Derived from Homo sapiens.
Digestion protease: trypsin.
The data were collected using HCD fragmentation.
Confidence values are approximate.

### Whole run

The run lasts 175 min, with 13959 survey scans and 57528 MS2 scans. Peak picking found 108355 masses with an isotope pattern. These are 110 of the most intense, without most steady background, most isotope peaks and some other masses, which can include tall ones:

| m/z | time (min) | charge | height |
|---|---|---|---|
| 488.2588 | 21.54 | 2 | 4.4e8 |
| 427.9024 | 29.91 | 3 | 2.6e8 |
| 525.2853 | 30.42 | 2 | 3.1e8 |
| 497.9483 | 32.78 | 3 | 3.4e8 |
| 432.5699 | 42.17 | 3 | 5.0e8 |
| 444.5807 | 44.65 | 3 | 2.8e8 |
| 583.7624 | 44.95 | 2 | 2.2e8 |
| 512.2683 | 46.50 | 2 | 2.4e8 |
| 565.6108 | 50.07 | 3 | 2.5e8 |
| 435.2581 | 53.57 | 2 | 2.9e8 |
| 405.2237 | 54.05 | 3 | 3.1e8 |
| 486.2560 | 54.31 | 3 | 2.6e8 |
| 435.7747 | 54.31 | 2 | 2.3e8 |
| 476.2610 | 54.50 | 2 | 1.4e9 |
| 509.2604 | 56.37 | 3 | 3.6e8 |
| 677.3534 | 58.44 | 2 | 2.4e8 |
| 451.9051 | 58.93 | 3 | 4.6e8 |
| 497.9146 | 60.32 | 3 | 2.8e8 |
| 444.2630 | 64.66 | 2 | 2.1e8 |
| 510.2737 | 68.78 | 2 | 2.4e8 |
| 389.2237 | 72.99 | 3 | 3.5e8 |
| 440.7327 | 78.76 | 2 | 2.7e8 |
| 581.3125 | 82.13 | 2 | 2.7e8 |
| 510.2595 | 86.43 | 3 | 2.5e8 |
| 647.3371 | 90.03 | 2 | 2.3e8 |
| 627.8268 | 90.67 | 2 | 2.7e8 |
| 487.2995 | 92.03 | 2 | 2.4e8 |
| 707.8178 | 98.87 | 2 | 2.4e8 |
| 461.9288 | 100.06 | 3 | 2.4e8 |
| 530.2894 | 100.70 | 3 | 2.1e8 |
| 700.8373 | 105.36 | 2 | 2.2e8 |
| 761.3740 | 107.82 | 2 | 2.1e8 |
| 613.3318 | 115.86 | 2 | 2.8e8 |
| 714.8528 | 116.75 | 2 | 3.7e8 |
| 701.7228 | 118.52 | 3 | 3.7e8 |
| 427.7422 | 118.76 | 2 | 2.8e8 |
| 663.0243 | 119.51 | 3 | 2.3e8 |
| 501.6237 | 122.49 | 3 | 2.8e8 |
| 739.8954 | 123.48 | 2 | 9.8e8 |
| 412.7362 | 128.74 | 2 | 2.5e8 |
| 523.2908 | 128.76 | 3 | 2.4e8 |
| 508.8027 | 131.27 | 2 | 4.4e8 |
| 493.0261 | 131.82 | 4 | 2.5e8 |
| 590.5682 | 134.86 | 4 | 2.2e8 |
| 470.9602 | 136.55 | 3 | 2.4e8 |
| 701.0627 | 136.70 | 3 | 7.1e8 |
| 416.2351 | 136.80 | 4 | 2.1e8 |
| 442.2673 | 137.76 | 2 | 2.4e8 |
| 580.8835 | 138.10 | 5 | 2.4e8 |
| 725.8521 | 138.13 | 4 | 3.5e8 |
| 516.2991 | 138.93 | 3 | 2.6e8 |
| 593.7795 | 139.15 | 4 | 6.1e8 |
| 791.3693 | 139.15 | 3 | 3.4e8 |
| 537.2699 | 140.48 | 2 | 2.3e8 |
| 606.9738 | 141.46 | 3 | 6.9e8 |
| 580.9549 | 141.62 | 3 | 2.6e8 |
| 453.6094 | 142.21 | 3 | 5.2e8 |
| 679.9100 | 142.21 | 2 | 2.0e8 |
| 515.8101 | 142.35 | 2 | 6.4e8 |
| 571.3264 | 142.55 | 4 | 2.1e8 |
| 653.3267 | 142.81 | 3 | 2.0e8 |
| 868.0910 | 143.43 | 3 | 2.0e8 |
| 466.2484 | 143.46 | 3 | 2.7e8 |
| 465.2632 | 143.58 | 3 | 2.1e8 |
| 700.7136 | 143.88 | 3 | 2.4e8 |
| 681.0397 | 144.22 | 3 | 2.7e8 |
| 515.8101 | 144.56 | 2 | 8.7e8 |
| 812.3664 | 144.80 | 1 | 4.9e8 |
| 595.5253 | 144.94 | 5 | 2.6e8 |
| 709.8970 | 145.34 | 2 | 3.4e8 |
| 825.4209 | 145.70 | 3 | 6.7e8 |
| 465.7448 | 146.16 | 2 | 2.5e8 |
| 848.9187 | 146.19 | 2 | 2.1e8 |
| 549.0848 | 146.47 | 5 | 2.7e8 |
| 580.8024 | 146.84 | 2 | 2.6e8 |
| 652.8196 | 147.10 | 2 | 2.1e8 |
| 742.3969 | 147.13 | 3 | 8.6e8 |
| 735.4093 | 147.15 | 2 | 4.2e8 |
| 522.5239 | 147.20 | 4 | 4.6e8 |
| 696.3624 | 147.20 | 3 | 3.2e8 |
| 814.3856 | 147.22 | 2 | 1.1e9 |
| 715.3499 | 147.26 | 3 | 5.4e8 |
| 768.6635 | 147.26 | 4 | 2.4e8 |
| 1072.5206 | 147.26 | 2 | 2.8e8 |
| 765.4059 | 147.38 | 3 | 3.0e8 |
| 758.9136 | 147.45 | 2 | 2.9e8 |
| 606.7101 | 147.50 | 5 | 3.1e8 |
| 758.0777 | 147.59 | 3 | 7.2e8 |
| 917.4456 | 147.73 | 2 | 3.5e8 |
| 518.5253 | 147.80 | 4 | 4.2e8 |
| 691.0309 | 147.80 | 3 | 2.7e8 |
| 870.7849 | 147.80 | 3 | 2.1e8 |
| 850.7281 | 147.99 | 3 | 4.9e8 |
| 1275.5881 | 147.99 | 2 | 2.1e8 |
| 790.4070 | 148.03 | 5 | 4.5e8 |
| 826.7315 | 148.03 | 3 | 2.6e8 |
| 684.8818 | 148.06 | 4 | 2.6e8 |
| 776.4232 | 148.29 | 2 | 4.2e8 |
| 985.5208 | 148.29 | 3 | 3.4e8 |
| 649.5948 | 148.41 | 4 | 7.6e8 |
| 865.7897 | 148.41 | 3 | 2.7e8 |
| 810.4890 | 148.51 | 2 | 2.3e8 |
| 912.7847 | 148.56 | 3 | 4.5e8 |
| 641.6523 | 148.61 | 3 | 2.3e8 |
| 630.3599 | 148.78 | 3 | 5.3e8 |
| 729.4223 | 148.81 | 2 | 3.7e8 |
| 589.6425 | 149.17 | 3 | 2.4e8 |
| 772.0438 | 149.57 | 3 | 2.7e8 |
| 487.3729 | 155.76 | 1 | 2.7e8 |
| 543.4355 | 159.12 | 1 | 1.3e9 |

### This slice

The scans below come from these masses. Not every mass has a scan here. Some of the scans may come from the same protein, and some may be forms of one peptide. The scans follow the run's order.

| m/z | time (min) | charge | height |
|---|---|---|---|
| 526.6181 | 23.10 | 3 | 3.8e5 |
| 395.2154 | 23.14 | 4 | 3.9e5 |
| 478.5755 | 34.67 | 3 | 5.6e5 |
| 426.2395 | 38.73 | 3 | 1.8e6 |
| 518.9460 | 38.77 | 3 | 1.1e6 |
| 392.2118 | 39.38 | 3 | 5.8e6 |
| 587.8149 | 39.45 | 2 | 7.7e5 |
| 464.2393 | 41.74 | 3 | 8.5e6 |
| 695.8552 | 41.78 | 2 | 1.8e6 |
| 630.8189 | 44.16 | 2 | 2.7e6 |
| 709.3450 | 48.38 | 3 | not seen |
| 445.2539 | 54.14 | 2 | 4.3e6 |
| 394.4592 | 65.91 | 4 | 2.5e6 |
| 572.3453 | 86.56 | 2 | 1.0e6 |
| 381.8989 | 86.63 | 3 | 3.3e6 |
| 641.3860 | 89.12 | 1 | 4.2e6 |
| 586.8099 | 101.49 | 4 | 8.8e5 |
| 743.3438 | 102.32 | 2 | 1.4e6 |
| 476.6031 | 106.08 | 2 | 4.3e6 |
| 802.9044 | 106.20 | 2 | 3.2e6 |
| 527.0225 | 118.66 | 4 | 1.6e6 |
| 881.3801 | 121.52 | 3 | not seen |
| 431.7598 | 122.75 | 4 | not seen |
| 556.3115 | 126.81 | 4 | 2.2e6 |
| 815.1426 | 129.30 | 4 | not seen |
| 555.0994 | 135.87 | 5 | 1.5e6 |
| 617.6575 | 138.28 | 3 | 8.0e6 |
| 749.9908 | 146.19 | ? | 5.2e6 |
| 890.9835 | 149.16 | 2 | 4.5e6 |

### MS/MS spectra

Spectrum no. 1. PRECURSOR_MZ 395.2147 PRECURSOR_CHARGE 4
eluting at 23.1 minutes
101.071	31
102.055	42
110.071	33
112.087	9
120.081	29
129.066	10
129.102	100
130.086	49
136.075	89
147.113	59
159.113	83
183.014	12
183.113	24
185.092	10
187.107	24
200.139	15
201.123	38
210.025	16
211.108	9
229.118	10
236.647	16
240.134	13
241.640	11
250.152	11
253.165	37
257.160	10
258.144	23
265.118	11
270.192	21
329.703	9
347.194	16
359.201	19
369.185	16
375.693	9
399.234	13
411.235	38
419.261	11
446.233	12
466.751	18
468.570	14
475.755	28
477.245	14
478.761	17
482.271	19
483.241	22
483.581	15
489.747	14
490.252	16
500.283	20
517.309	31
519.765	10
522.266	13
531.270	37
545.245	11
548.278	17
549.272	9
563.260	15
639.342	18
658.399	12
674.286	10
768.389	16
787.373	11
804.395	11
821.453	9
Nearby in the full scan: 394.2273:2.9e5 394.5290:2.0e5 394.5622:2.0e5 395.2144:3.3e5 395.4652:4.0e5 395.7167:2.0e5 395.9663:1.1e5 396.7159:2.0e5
Top candidate: LRETQEYNRIQK [99%]
Source protein: Centrosome-associated protein CEP250 (CEP250, Q9BV73)
Peaks accounted for:
mz,ion
101.071,imm(Q)
102.055,imm(E)
112.087,imm(R-NH3)
129.102,y1-H2O
130.086,y1-NH3
136.075,imm(Y)
147.113,y1
241.640,b4-H2O++
253.165,b2-NH3
257.160,y2-H2O
258.144,y2-NH3
270.192,b2
329.703,y5++
399.234,b3
411.235,y6++
466.751,y7-H2O++
475.755,y7++
482.271,b4-H2O
500.283,b4
531.270,y8-NH3++
563.260,internal EYNR
658.399,y5

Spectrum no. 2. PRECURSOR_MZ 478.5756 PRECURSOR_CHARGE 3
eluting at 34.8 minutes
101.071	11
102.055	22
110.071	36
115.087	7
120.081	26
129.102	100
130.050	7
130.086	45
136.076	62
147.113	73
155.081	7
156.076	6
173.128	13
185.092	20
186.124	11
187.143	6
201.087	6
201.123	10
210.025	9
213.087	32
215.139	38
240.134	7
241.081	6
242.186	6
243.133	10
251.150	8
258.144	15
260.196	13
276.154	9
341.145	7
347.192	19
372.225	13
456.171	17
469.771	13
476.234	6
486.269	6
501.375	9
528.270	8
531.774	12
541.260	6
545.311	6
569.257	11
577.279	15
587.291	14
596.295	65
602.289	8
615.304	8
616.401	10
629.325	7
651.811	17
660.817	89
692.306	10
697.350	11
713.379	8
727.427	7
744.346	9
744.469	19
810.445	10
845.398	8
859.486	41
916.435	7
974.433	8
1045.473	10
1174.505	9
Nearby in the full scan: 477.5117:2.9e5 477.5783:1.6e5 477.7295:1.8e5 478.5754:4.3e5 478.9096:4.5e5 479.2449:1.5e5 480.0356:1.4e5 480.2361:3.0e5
Top candidate: LEERLTDTEAEK [99%]
Source protein: Centrosome-associated protein CEP250 (CEP250, Q9BV73)
Peaks accounted for:
mz,ion
102.055,imm(E)
129.102,y1-H2O
130.086,y1-NH3
147.113,y1
215.139,a2
243.133,b2
258.144,y2-H2O
276.154,y2
347.192,y3
476.234,y4
486.269,internal RLTD
531.774,y9++
577.279,y5
587.291,y10-H2O++
596.295,y10++
651.811,y11-H2O++
660.817,y11++
692.306,y6

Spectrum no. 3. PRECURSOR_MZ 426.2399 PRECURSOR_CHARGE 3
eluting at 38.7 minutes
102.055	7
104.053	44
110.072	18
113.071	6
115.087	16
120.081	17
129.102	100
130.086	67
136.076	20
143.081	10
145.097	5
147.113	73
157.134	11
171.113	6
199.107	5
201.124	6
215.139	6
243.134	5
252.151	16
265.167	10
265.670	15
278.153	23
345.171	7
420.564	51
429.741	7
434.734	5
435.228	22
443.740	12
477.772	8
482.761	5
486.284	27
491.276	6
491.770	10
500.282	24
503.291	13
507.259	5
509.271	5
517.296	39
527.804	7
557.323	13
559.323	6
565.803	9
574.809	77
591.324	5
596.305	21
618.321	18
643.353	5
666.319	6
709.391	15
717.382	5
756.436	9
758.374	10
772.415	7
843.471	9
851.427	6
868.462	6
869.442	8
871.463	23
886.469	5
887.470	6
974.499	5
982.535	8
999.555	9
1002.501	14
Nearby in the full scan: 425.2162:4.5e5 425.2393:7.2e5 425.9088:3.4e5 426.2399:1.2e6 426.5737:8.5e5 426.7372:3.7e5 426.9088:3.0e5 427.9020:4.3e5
Top candidate: KDGQRLSTLMK [99%]
Source protein: Pseudouridylate synthase TRUB1 (TRUB1, Q8WWH5)
Peaks accounted for:
mz,ion
104.053,imm(M)
129.102,y1-H2O
130.086,y1-NH3
147.113,y1
201.124,internal LS
215.139,internal TL
278.153,y2
420.564,precursor-NH3+++
434.734,b8-H2O++
435.228,b8-NH3++
443.740,b8++
491.276,b9-H2O++
491.770,b9-NH3++
500.282,b9++
517.296,y9++
565.803,b10++
574.809,y10++
868.462,b8-H2O
869.442,b8-NH3
886.469,b8
982.535,b9-NH3
999.555,b9
Likely co-fragmented peptide: GMRVLVDAREK (3+, m/z 425.24): b3 345.171, y4 503.291, b5 557.323, y5 618.321

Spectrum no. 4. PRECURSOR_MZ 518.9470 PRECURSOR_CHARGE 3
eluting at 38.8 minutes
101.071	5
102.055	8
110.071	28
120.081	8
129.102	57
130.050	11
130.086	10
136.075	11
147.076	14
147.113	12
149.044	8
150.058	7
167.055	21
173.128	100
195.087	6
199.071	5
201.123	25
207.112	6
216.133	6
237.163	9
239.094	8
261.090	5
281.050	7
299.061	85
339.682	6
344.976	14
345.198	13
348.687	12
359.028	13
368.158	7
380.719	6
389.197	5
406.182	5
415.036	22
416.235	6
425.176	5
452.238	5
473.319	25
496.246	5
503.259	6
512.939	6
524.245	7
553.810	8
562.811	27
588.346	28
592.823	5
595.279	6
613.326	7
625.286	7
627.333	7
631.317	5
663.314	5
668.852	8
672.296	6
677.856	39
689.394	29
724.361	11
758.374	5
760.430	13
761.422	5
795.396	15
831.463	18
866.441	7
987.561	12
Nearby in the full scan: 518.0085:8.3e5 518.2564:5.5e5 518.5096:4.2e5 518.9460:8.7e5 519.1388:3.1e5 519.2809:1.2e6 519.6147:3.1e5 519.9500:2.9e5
Top candidate: SLTEHGVAATDGRLK [99%]
Source protein: Multiple PDZ domain protein (MPDZ, O75970)
Peaks accounted for:
mz,ion
102.055,imm(E)
110.071,imm(H)
129.102,y1-H2O
130.086,y1-NH3
147.113,y1
173.128,a2
195.087,internal HG
201.123,b2
237.163,y4++
345.198,y6++
368.158,internal TEH
380.719,y7++
389.197,b8-H2O++
416.235,y8++
425.176,internal TEHG
452.238,y13+++
473.319,y4
512.939,precursor-H2O+++
553.810,y11-H2O++
562.811,y11++
588.346,y5
625.286,b6
627.333,y12++
668.852,y13-H2O++
677.856,y13++
689.394,y6
724.361,b7
760.430,y7
795.396,b8
831.463,y8
866.441,b9
987.561,y10

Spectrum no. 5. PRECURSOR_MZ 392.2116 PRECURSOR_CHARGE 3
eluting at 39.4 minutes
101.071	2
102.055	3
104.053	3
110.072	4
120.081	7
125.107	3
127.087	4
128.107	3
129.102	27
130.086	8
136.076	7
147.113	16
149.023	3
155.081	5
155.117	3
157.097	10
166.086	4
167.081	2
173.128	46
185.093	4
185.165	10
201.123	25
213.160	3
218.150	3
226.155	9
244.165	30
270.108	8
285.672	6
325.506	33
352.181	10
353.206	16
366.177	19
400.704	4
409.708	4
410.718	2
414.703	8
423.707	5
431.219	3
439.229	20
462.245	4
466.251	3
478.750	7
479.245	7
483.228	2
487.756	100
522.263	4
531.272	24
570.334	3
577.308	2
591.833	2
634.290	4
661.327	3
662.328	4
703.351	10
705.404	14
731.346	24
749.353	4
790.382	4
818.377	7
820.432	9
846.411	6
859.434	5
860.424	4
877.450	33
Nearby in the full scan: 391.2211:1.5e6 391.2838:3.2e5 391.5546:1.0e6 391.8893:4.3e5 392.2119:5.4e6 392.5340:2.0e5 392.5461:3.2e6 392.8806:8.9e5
Top candidate: ISPGDGRTFPK [99%]
Source protein: Peptidyl-prolyl cis-trans isomerase FKBP1A (FKBP1A, P62942) (or a close relative)
Peaks accounted for:
mz,ion
120.081,imm(F)
127.087,internal PG-CO
129.102,y1-H2O
130.086,y1-NH3
147.113,y1
155.081,internal PG
157.097,internal SP-CO
167.081,internal SP-H2O
173.128,a2
185.093,internal SP
201.123,b2
226.155,y2-H2O
244.165,y2
270.108,internal PGD
325.506,y9+++
353.206,y6++
410.718,y7++
439.229,y8++
462.245,internal GRTF
478.750,y9-H2O++
479.245,y9-NH3++
483.228,internal PGDGR
487.756,y9++
522.263,y10-H2O++
531.272,y10++
705.404,y6
820.432,y7
859.434,y8-H2O
860.424,y8-NH3
877.450,y8

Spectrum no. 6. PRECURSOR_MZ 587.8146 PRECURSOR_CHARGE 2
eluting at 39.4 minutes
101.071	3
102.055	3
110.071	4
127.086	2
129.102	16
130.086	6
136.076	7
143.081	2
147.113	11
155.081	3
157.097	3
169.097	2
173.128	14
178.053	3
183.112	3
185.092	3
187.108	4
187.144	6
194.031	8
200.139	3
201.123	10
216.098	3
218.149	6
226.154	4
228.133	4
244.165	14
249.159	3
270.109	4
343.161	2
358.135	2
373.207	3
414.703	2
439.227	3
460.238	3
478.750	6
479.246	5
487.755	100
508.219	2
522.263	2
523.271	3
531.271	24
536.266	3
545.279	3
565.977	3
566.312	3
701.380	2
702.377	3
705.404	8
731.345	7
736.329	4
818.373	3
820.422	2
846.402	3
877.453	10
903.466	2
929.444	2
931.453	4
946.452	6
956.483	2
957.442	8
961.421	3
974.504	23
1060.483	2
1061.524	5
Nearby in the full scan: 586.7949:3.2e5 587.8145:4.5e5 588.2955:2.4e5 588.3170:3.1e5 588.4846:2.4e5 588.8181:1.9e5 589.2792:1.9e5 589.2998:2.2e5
Same neutral mass as scan 5, in a different charge state and at about the same time. Recurring here: scan 5's y1, y2, y6, y7, y8, y8++, y9++ and y10++.
Top candidate: ISPGDGRTFPK [99%]
Source protein: Peptidyl-prolyl cis-trans isomerase FKBP1A (FKBP1A, P62942) (or a close relative)
Peaks accounted for:
mz,ion
127.086,internal PG-CO
129.102,y1-H2O
130.086,y1-NH3
147.113,y1
155.081,internal PG
157.097,internal SP-CO
173.128,a2
183.112,b2-H2O
185.092,internal SP
201.123,b2
226.154,y2-H2O
244.165,y2
270.109,internal PGD
439.227,y8++
478.750,y9-H2O++
479.246,y9-NH3++
487.755,y9++
522.263,y10-H2O++
531.271,y10++
705.404,y6
820.422,y7
877.453,y8
903.466,a9
931.453,b9
956.483,y9-H2O
974.504,y9
1061.524,y10

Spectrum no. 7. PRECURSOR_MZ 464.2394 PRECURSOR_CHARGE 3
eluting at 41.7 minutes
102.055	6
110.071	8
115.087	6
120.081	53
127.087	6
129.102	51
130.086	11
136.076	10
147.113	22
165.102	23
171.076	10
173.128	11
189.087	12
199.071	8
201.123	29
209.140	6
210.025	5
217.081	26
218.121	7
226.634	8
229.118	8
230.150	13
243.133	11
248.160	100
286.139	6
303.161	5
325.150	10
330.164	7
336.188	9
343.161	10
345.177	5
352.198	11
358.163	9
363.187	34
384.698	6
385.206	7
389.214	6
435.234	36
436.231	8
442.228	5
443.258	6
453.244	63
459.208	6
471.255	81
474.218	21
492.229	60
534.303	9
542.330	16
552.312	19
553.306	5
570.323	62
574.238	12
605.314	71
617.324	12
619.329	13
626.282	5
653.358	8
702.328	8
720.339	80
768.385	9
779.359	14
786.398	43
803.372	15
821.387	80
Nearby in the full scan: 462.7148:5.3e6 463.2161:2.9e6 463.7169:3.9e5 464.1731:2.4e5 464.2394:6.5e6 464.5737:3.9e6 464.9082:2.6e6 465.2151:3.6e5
Top candidate: KGPSTVTDLEDTK [99%]
Source protein: AP-2 complex subunit alpha-2 (AP2A2, O94973)
Peaks accounted for:
mz,ion
102.055,imm(E)
129.102,y1-H2O
130.086,y1-NH3
147.113,y1
171.076,internal ST-H2O
173.128,internal TV-CO
189.087,internal ST
199.071,internal TD-H2O
201.123,internal TV
217.081,internal TD
229.118,internal DL
230.150,y2-H2O
243.133,internal LE
248.160,y2
286.139,internal PST
303.161,y5++
330.164,internal TDL
336.188,b7++
343.161,internal GPST
345.177,y3-H2O
352.198,b4-H2O
358.163,internal DLE
363.187,y3
384.698,b8-H2O++
385.206,internal PSTV
443.258,a5
453.244,b5-H2O
459.208,internal TDLE
471.255,b5
474.218,y4-H2O
492.229,y4
542.330,a6
552.312,b6-H2O
570.323,b6
605.314,y5
653.358,b7-H2O
702.328,y6-H2O
720.339,y6
768.385,b8-H2O
786.398,b8
803.372,y7-H2O
821.387,y7

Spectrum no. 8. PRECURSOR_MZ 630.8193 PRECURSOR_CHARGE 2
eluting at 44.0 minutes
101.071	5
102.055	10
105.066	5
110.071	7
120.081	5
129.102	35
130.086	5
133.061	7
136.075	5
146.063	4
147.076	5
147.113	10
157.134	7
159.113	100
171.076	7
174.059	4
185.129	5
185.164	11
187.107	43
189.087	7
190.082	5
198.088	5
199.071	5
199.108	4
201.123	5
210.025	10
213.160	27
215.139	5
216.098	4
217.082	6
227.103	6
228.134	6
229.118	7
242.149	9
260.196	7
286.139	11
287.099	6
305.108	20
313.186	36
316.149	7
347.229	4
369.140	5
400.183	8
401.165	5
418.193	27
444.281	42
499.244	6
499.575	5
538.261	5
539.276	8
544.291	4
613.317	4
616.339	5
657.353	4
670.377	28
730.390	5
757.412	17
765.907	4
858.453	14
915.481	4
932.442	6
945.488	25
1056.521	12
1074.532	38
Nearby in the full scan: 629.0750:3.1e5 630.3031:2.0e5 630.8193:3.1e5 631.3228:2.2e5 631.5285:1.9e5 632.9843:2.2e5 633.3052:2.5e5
Top candidate: SVESTSPEPSKI [99%]
Source protein: Protein SON (SON, P18583)
Peaks accounted for:
mz,ion
102.055,imm(E)
159.113,a2
171.076,internal ST-H2O
187.107,b2
189.087,internal ST
199.071,internal ES-H2O
199.108,internal PE-CO
201.123,internal VE-CO
217.082,internal ES
227.103,internal PE
229.118,internal VE
260.196,y2
286.139,internal TSP
313.186,internal PSK
316.149,b3
347.229,y3
444.281,y4
670.377,y6
757.412,y7
858.453,y8
945.488,y9
1056.521,y10-H2O
1074.532,y10

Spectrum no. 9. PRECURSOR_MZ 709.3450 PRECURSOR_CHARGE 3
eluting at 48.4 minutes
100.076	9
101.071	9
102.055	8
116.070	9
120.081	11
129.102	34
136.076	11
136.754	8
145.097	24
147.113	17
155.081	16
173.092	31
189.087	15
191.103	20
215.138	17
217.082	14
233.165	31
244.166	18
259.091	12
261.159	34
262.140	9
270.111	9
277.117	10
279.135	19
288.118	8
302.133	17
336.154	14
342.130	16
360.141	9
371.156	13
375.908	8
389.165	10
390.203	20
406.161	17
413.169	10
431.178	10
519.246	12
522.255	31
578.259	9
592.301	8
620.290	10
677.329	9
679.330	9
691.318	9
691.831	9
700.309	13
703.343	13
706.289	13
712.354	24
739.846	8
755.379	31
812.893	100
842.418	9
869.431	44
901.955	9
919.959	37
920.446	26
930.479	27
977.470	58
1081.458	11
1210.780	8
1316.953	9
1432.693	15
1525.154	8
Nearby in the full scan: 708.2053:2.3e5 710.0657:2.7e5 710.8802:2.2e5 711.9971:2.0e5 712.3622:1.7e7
Top candidate: ATDTLDSTGRVTEEKPYDK [99%]
Source protein: Pseudouridylate synthase TRUB1 (TRUB1, Q8WWH5)
Peaks accounted for:
mz,ion
102.055,imm(E)
129.102,y1-H2O
136.076,imm(Y)
145.097,a2
147.113,y1
155.081,b2-H2O
173.092,b2
189.087,internal ST
215.138,internal TL
217.082,internal TD
259.091,internal EE
262.140,y2
270.111,b3-H2O
288.118,b3
342.130,internal TEE-H2O
360.141,internal TEE
371.156,b4-H2O
389.165,b4
390.203,y6++
522.255,y4
703.343,precursor-H2O+++
755.379,y13++
812.893,y14++
842.418,b16-H2O++
869.431,y15++
919.959,y16++
977.470,y17++

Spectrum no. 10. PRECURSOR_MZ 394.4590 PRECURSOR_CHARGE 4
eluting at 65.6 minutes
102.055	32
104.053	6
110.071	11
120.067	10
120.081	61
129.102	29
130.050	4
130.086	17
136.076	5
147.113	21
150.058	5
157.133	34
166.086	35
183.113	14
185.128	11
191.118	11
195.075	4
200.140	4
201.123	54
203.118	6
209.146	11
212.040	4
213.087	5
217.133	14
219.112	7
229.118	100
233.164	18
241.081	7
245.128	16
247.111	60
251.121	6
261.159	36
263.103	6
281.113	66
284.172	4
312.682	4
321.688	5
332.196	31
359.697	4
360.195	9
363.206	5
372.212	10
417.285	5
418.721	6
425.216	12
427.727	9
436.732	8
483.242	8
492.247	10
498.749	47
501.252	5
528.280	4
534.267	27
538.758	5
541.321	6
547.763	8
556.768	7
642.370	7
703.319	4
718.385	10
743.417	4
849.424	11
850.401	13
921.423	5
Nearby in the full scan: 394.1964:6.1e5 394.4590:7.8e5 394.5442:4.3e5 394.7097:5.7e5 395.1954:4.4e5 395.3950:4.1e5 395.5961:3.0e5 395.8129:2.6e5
Top candidate: LFAIEEETTTRHK [99%]
Source protein: Serine/threonine-protein kinase TBK1 (TBK1, Q9UHD2)
Peaks accounted for:
mz,ion
102.055,imm(E)
110.071,imm(H)
120.081,imm(F)
129.102,y1-H2O
130.086,y1-NH3
147.113,y1
233.164,a2
261.159,b2
284.172,y2
312.682,y5-H2O++
321.688,y5++
332.196,b3
363.206,y6-H2O++
372.212,y6++
427.727,y7-H2O++
436.732,y7++
492.247,y8-H2O++
501.252,y8++
541.321,y4
556.768,y9-H2O++
642.370,y5
743.417,y6

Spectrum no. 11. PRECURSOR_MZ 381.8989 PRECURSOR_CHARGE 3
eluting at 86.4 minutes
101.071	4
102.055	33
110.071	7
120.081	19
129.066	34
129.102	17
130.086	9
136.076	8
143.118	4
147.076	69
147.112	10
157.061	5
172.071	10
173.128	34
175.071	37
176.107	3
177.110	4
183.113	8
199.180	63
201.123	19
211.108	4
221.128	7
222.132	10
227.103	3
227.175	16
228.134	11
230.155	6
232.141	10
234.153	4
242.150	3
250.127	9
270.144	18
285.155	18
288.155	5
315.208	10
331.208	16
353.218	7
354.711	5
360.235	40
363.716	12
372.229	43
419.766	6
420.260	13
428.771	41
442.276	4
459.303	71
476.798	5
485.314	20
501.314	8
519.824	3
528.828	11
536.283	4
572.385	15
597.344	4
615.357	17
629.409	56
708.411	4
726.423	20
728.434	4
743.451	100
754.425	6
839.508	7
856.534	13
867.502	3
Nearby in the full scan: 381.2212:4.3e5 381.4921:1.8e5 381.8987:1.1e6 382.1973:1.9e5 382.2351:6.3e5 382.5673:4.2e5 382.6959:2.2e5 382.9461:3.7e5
Top candidate: SSLINGLVGRK [99%]
Source protein: Guanine nucleotide-binding protein-like 1 (GNL1, P36915)
Peaks accounted for:
mz,ion
129.102,y1-H2O
130.086,y1-NH3
147.076,a2
147.112,y1
157.061,b2-H2O
172.071,internal NG
173.128,internal SL-CO
175.071,b2
183.113,internal SL-H2O
199.180,internal LI-CO
201.123,internal SL
227.175,internal LI
228.134,internal IN
230.155,y4++
270.144,b3-H2O
285.155,internal ING
288.155,b3
315.208,y6++
360.235,y3
363.716,y7-NH3++
372.229,y7++
420.260,y8-NH3++
428.771,y8++
442.276,y4-NH3
459.303,y4
476.798,y9-NH3++
485.314,y9++
519.824,y10-H2O++
528.828,y10++
572.385,y5
629.409,y6
726.423,y7-NH3
743.451,y7
839.508,y8-NH3
856.534,y8

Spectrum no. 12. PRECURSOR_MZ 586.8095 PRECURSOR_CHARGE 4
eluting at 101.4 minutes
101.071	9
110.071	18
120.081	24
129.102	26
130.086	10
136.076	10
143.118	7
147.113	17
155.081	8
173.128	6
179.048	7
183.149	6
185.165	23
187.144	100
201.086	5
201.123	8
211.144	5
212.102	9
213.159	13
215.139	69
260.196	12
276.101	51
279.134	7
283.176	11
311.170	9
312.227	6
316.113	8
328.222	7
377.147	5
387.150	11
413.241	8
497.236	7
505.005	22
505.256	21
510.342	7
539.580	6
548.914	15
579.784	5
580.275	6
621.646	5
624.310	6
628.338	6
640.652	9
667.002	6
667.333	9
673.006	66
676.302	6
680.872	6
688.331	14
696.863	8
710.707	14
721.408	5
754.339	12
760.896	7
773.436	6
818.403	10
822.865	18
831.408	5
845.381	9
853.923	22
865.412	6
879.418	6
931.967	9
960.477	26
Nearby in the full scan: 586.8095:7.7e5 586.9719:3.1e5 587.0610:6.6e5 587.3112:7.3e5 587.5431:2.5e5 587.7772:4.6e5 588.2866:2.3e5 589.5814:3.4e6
Top candidate: TILPGGVADQHGRLC[Carbamidomethyl]SGDHILK [99%]
Source protein: Multiple PDZ domain protein (MPDZ, O75970)
Peaks accounted for:
mz,ion
101.071,imm(Q)
110.071,imm(H)
129.102,y1-H2O
130.086,y1-NH3
147.113,y1
155.081,internal PG
183.149,internal LP-CO
187.144,y3++
211.144,internal LP
212.102,internal PGG
215.139,b2
260.196,y2
311.170,internal PGGV
328.222,b3
497.236,internal PGGVAD
505.005,y19++++
505.256,y19++++ isotope
510.342,y4
621.646,y17+++
628.338,y11++
640.652,y18+++
673.006,y19+++
696.863,y12++
710.707,y20+++
760.896,y13++
818.403,y14++
853.923,y15++
931.967,y17++
960.477,y18++

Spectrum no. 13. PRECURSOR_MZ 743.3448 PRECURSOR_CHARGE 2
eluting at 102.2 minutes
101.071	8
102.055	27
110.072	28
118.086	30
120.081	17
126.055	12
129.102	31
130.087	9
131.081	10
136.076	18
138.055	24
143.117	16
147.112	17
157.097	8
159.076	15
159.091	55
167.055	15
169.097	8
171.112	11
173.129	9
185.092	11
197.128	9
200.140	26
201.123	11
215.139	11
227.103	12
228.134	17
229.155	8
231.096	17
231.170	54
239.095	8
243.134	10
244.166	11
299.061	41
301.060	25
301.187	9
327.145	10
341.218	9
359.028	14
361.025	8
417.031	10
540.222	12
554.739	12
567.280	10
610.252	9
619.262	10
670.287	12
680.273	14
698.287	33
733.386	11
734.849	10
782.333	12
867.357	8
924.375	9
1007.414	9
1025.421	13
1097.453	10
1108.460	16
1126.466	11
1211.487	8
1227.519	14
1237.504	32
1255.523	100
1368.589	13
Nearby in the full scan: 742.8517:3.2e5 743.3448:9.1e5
Top candidate: GTWESHPETTELV [99%]
Source protein: Guanine nucleotide-binding protein-like 1 (GNL1, P36915)
Peaks accounted for:
mz,ion
102.055,imm(E)
110.072,imm(H)
118.086,y1
131.081,a2
159.076,b2
159.091,imm(W)
215.139,internal EL-CO
227.103,internal PE
231.096,internal ET
231.170,y2
243.134,internal EL
327.145,b3-H2O
540.222,internal WESH
554.739,b10-H2O++
619.262,b11-H2O++
680.273,b6-H2O
698.287,b6
924.375,b8
1007.414,b9-H2O
1025.421,b9
1108.460,b10-H2O
1126.466,b10
1227.519,a11
1237.504,b11-H2O
1255.523,b11
1368.589,b12

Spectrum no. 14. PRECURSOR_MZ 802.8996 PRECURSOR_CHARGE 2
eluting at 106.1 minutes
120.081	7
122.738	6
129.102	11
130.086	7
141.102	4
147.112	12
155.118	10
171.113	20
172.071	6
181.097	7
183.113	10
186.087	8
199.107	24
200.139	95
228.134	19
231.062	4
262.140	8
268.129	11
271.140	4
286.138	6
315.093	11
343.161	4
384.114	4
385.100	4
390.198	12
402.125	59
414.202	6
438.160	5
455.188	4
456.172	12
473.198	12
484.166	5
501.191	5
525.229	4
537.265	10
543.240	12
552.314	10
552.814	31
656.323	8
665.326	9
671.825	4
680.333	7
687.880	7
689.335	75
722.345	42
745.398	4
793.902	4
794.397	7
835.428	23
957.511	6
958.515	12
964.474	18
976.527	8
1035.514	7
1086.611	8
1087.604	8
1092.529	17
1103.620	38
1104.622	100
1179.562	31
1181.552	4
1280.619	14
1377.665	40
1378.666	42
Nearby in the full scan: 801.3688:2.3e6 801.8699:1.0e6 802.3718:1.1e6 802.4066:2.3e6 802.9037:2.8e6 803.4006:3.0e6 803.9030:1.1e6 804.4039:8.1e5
Top candidate: NIPTSGAEIGGAFGGEK [99%]
Source protein: Alpha-aminoadipic semialdehyde dehydrogenase (ALDH7A1, P49419)
Peaks accounted for:
mz,ion
120.081,imm(F)
129.102,y1-H2O
130.086,y1-NH3
147.112,y1
171.113,internal IG
181.097,internal PT-H2O
186.087,internal GGA
199.107,internal PT
200.139,a2
228.134,b2
268.129,internal PTS-H2O
286.138,internal PTS
343.161,internal PTSG
390.198,y4
537.265,y5
543.240,internal PTSGAE
665.326,y7
680.333,y15-H2O++
689.335,y15++
722.345,y8
835.428,y9
964.474,y10
1035.514,y11
1092.529,y12
1179.562,y13
1280.619,y14
1377.665,y15
1378.666,y15 isotope

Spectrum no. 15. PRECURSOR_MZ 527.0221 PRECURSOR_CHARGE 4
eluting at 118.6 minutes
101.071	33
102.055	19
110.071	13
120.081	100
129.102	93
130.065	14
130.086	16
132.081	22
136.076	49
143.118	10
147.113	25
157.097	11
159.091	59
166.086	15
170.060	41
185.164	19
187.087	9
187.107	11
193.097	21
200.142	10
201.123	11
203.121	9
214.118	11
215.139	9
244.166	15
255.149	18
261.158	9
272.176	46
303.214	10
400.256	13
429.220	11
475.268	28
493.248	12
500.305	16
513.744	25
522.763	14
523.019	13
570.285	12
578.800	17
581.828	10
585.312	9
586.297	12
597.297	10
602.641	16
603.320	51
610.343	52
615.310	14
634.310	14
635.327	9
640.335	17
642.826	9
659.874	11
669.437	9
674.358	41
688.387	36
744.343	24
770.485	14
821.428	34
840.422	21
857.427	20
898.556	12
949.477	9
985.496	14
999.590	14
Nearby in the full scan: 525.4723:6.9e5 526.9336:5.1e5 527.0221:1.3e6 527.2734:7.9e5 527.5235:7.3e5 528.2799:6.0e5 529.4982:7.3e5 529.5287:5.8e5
Top candidate: WIC[Carbamidomethyl]GRQIEIQFAQGDRK [99%]
Source protein: Serine/arginine-rich splicing factor 10 (SRSF10, O75494)
Peaks accounted for:
mz,ion
101.071,imm(Q)
102.055,imm(E)
120.081,imm(F)
129.102,y1-H2O
130.086,y1-NH3
147.113,y1
159.091,y4+++
272.176,a2
303.214,y2
513.744,b8-NH3++
522.763,precursor-NH3++++
523.019,precursor-NH3++++ isotope
570.285,b9-NH3++
578.800,b9++
585.312,y5-H2O
586.297,y5-NH3
602.641,y15+++
603.320,y5
634.310,b10-NH3++
640.335,y16+++
642.826,b10++
674.358,y6
821.428,y7
949.477,y8

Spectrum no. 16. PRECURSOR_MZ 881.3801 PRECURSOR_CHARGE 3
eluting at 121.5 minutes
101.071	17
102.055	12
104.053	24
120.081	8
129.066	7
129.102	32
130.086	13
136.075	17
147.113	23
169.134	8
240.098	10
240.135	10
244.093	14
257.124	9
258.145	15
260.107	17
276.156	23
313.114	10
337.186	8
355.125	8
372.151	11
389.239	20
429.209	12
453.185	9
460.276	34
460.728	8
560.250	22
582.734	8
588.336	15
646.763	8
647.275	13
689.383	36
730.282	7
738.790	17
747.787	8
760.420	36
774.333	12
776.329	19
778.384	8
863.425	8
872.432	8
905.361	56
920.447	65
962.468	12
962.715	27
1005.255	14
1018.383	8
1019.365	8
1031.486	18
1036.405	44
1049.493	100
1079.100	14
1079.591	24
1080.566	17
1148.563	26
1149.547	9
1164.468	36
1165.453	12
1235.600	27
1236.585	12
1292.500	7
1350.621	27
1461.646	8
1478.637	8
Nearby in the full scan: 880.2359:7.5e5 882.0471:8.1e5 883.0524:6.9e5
Top candidate: KNADMSEEMQQDSVEC[Carbamidomethyl]ATQALEK [99%]
Source protein: Dynein light chain 1, cytoplasmic (DYNLL1, P63167)
Peaks accounted for:
mz,ion
101.071,imm(Q)
102.055,imm(E)
104.053,imm(M)
129.102,y1-H2O
130.086,y1-NH3
147.113,y1
244.093,internal QD
257.124,internal QQ
258.145,y2-H2O
260.107,internal MQ
276.156,y2
372.151,internal QQD
389.239,y3
429.209,b4
453.185,b8++
460.276,y4
460.728,y8++
560.250,b5
582.734,b10++
588.336,y5
646.763,b11++
647.275,b6
689.383,y6
738.790,b13-H2O++
747.787,b13++
760.420,y7
776.329,b7
905.361,b8
920.447,y8
1018.383,b9-H2O
1031.486,y9-H2O
1036.405,b9
1049.493,y9
1148.563,y10
1164.468,b10
1235.600,y11
1350.621,y12
1461.646,y13-NH3

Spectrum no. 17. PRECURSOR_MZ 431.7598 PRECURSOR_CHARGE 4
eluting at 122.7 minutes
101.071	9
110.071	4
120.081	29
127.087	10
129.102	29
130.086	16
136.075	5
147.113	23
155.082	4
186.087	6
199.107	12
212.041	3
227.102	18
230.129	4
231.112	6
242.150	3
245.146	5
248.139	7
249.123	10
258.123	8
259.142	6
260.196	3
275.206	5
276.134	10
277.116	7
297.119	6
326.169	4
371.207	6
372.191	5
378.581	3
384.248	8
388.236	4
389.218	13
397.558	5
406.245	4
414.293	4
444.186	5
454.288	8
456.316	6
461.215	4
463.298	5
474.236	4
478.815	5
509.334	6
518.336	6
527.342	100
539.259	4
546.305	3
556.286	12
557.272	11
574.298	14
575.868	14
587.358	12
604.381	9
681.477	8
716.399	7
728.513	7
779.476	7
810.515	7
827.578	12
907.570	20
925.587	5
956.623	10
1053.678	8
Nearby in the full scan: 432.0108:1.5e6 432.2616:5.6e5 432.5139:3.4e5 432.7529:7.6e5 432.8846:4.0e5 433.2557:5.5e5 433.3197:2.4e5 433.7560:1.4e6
Top candidate: QFIQGPPEVIRALKK [99%]
Source protein: Ethylmalonyl-CoA decarboxylase (ECHDC1, Q9NTX5)
Peaks accounted for:
mz,ion
101.071,a1
120.081,imm(F)
127.087,internal GP-CO
129.102,y1-H2O
130.086,y1-NH3
147.113,y1
155.082,internal GP
186.087,internal QG
199.107,internal PE-CO
227.102,internal PE
242.150,internal IQ
248.139,a2
258.123,b2-H2O
275.206,y2
276.134,b2
326.169,internal PEV
371.207,b3-H2O
372.191,b3-NH3
384.248,y10+++
389.218,b3
414.293,y7++
478.815,y8++
518.336,y9-H2O++
527.342,y9++
546.305,a5
556.286,b5-H2O
557.272,b5-NH3
574.298,b5
575.868,y10++
604.381,y11++
728.513,y6
827.578,y7
956.623,y8
1053.678,y9

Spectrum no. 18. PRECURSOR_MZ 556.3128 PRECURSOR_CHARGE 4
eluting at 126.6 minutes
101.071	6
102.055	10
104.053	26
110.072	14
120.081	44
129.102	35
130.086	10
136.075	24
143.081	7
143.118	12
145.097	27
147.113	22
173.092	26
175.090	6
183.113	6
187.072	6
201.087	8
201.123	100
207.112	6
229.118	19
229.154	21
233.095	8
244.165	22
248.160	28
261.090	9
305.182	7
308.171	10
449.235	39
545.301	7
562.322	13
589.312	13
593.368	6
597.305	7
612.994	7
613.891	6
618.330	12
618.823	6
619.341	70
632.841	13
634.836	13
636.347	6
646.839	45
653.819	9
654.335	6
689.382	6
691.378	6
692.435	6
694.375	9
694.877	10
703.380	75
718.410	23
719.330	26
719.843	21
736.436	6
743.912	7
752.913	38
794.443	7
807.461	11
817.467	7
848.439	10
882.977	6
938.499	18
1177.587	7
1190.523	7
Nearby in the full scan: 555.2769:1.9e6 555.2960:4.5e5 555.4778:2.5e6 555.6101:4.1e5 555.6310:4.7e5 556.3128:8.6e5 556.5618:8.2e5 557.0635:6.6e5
Top candidate: IGHGGTLDSAARGVLVVGIGSGTK [99%]
Source protein: Pseudouridylate synthase TRUB1 (TRUB1, Q8WWH5)
Peaks accounted for:
mz,ion
110.072,imm(H)
129.102,y1-H2O
130.086,y1-NH3
143.081,internal AA
143.118,a2
147.113,y1
201.123,internal LD-CO
229.118,internal LD
248.160,y2
305.182,y3
308.171,b3
449.235,y5
562.322,y6
597.305,b13++
618.330,b7-H2O
619.341,y7
636.347,b7
646.839,b14++
694.375,b15-H2O++
694.877,b15-H2O++ isotope
703.380,b15++
718.410,y8
736.436,y16++
743.912,b16-H2O++
752.913,b16++

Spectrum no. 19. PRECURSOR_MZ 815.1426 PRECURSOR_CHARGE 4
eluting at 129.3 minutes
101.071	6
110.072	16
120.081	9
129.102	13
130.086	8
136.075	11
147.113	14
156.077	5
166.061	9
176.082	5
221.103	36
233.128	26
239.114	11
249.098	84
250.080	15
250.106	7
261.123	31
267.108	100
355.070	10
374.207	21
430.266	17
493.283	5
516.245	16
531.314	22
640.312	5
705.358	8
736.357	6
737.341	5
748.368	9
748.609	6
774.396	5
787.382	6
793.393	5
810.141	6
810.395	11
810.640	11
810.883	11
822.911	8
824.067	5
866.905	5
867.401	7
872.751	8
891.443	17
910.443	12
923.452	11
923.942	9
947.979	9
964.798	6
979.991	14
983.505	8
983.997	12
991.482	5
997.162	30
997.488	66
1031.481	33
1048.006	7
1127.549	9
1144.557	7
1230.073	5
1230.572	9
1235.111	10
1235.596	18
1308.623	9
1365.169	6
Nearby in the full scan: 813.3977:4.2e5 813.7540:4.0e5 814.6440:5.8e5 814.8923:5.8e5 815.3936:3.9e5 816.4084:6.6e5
Top candidate: unassigned

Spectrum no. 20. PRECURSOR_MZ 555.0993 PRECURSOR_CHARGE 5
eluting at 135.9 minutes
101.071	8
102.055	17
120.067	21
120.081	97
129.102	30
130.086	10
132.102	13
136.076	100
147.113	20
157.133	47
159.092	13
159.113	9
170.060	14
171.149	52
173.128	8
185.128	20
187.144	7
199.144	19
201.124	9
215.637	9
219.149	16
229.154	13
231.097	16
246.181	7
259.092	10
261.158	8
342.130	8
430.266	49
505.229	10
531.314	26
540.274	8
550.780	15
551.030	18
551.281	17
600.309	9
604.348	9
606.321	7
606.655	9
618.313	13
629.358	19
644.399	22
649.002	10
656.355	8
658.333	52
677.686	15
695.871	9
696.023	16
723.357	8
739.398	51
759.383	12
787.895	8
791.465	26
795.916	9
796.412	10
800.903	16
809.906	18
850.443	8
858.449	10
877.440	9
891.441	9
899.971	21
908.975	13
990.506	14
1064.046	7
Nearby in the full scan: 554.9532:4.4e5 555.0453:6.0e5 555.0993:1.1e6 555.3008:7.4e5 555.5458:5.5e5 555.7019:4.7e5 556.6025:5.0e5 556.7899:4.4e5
Top candidate: VVSVSRTPGHTRYFQTYFLTPSVK at M+1 [90%]
Source protein: Guanine nucleotide-binding protein-like 1 (GNL1, P36915)
Peaks accounted for:
mz,ion
101.071,imm(Q)
120.081,imm(F)
129.102,y1-H2O
130.086,y1-NH3
136.076,imm(Y)
147.113,y1
171.149,a2
199.144,b2
215.637,y4++
229.154,y2-NH3
246.181,y2
261.158,internal FL
430.266,y4
531.314,y5
606.321,b16+++
606.655,b16+++ isotope
644.399,y6
649.002,y16+++
791.465,y7
858.449,b15++
899.971,b16-H2O++
908.975,b16++
990.506,b17++
1064.046,b18++

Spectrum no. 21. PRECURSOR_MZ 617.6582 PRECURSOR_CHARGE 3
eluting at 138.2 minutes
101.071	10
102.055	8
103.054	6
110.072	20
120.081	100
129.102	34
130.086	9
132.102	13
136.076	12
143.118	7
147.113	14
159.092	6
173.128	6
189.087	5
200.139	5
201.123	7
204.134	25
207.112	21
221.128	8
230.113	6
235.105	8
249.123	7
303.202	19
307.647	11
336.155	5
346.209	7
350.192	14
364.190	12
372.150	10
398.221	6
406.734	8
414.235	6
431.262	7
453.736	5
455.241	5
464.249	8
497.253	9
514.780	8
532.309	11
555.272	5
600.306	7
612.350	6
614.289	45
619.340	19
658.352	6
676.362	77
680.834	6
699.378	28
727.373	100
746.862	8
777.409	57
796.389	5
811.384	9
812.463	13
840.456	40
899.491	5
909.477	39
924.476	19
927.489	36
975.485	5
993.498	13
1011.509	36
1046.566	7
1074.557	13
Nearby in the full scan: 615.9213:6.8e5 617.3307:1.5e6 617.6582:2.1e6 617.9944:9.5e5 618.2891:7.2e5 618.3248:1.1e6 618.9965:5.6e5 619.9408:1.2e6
Top candidate: DERVNLLSFTGSTQVGK [99%]
Source protein: Alpha-aminoadipic semialdehyde dehydrogenase (ALDH7A1, P49419)
Peaks accounted for:
mz,ion
101.071,imm(Q)
102.055,imm(E)
120.081,imm(F)
129.102,y1-H2O
130.086,y1-NH3
147.113,y1
173.128,internal LS-CO
189.087,internal ST
201.123,internal LS
204.134,y2
221.128,internal FT-CO
230.113,internal TQ
249.123,internal FT
303.202,y3
307.647,b5++
336.155,internal SFT
364.190,b6++
414.235,y4-NH3
431.262,y4
453.736,y9-H2O++
455.241,b8-H2O++
464.249,b8++
497.253,y10-H2O++
532.309,y5
614.289,b5
619.340,y6
658.352,y7-H2O
676.362,y7
699.378,a6
727.373,b6
777.409,y8
812.463,a7
840.456,b7
899.491,a8
909.477,b8-H2O
924.476,y9
927.489,b8
993.498,y10-H2O
1011.509,y10
1046.566,a9
1074.557,b9

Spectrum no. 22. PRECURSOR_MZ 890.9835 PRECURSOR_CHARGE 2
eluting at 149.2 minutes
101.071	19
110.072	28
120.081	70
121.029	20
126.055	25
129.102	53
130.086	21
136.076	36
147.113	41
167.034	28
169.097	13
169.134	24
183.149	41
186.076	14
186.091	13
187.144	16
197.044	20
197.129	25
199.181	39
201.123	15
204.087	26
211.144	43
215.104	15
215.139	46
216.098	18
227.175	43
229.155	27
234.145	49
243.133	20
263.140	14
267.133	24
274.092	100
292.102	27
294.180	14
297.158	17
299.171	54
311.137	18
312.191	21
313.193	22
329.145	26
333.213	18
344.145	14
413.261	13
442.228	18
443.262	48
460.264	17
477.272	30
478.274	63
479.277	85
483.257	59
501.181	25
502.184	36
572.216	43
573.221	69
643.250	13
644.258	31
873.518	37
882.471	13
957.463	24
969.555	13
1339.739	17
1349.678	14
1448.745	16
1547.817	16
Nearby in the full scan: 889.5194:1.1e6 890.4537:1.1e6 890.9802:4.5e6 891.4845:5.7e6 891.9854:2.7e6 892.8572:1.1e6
Top candidate: [Acetyl]-ATNIEQIFRSFVVSK [99%]
Source protein: Protein SON (SON, P18583)
Peaks accounted for:
mz,ion
101.071,imm(Q)
120.081,imm(F)
129.102,y1-H2O
130.086,y1-NH3
147.113,y1
215.104,b2
234.145,y2
311.137,b3-H2O
329.145,b3
333.213,y3
442.228,b4
882.471,precursor-NH3++
969.555,y8
1339.739,y11
1349.678,b11
1448.745,b12
1547.817,b13

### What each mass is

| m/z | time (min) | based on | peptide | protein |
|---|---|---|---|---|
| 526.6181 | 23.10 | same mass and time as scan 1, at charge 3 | LRETQEYNRIQK | CEP250 |
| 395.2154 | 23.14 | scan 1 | LRETQEYNRIQK | CEP250 |
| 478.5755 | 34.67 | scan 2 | LEERLTDTEAEK | CEP250 |
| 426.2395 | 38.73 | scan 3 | KDGQRLSTLMK | TRUB1 |
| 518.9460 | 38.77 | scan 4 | SLTEHGVAATDGRLK | MPDZ |
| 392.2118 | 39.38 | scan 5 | ISPGDGRTFPK | FKBP1A (or a close relative) |
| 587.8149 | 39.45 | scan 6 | ISPGDGRTFPK | FKBP1A (or a close relative) |
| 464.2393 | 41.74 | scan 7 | KGPSTVTDLEDTK | AP2A2 |
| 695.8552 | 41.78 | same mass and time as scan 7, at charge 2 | KGPSTVTDLEDTK | AP2A2 |
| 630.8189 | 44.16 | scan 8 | SVESTSPEPSKI | SON |
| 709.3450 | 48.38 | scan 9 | ATDTLDSTGRVTEEKPYDK | TRUB1 |
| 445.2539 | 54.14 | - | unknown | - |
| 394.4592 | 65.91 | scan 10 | LFAIEEETTTRHK | TBK1 |
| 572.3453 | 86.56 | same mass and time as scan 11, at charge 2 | SSLINGLVGRK | GNL1 |
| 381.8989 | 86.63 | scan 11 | SSLINGLVGRK | GNL1 |
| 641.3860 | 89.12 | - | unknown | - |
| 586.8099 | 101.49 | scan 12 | TILPGGVADQHGRLC[Carbamidomethyl]SGDHILK | MPDZ |
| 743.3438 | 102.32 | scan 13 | GTWESHPETTELV | GNL1 |
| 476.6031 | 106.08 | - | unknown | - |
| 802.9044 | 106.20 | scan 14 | NIPTSGAEIGGAFGGEK | ALDH7A1 |
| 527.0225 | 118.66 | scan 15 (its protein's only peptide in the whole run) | WIC[Carbamidomethyl]GRQIEIQFAQGDRK | SRSF10 (rests on one peptide) |
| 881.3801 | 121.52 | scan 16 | KNADMSEEMQQDSVEC[Carbamidomethyl]ATQALEK | DYNLL1 |
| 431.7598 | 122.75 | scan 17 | QFIQGPPEVIRALKK | ECHDC1 |
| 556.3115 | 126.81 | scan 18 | IGHGGTLDSAARGVLVVGIGSGTK | TRUB1 |
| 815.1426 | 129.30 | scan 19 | unknown | - |
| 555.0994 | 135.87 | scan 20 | VVSVSRTPGHTRYFQTYFLTPSVK at M+1 | GNL1 |
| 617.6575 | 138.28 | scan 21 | DERVNLLSFTGSTQVGK | ALDH7A1 |
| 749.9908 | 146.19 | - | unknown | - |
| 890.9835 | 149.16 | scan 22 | [Acetyl]-ATNIEQIFRSFVVSK | SON |

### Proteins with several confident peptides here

- Scans 1 and 2: 2 peptides of Centrosome-associated protein CEP250 (CEP250, Q9BV73). These scans cover residues 1037-1048 and 1269-1280 of its 2442 residues.
- Scans 3, 9 and 18: 3 peptides of Pseudouridylate synthase TRUB1 (TRUB1, Q8WWH5). These scans cover residues 114-137, 158-176 and 205-215 of its 349 residues.
- Scans 4 and 12: 2 peptides of Multiple PDZ domain protein (MPDZ, O75970). These scans cover residues 283-304 and 1510-1524 of its 2070 residues.
- Scans 8 and 22: 2 peptides of Protein SON (SON, P18583). These scans cover residues 2-16 and 278-289 of its 2426 residues.
- Scans 11, 13 and 20: 3 peptides of Guanine nucleotide-binding protein-like 1 (GNL1, P36915). These scans cover residues 374-408 and 528-540 of its 607 residues.
- Scans 14 and 21: 2 peptides of Alpha-aminoadipic semialdehyde dehydrogenase (ALDH7A1, P49419). These scans cover residues 264-280 and 484-500 of its 539 residues.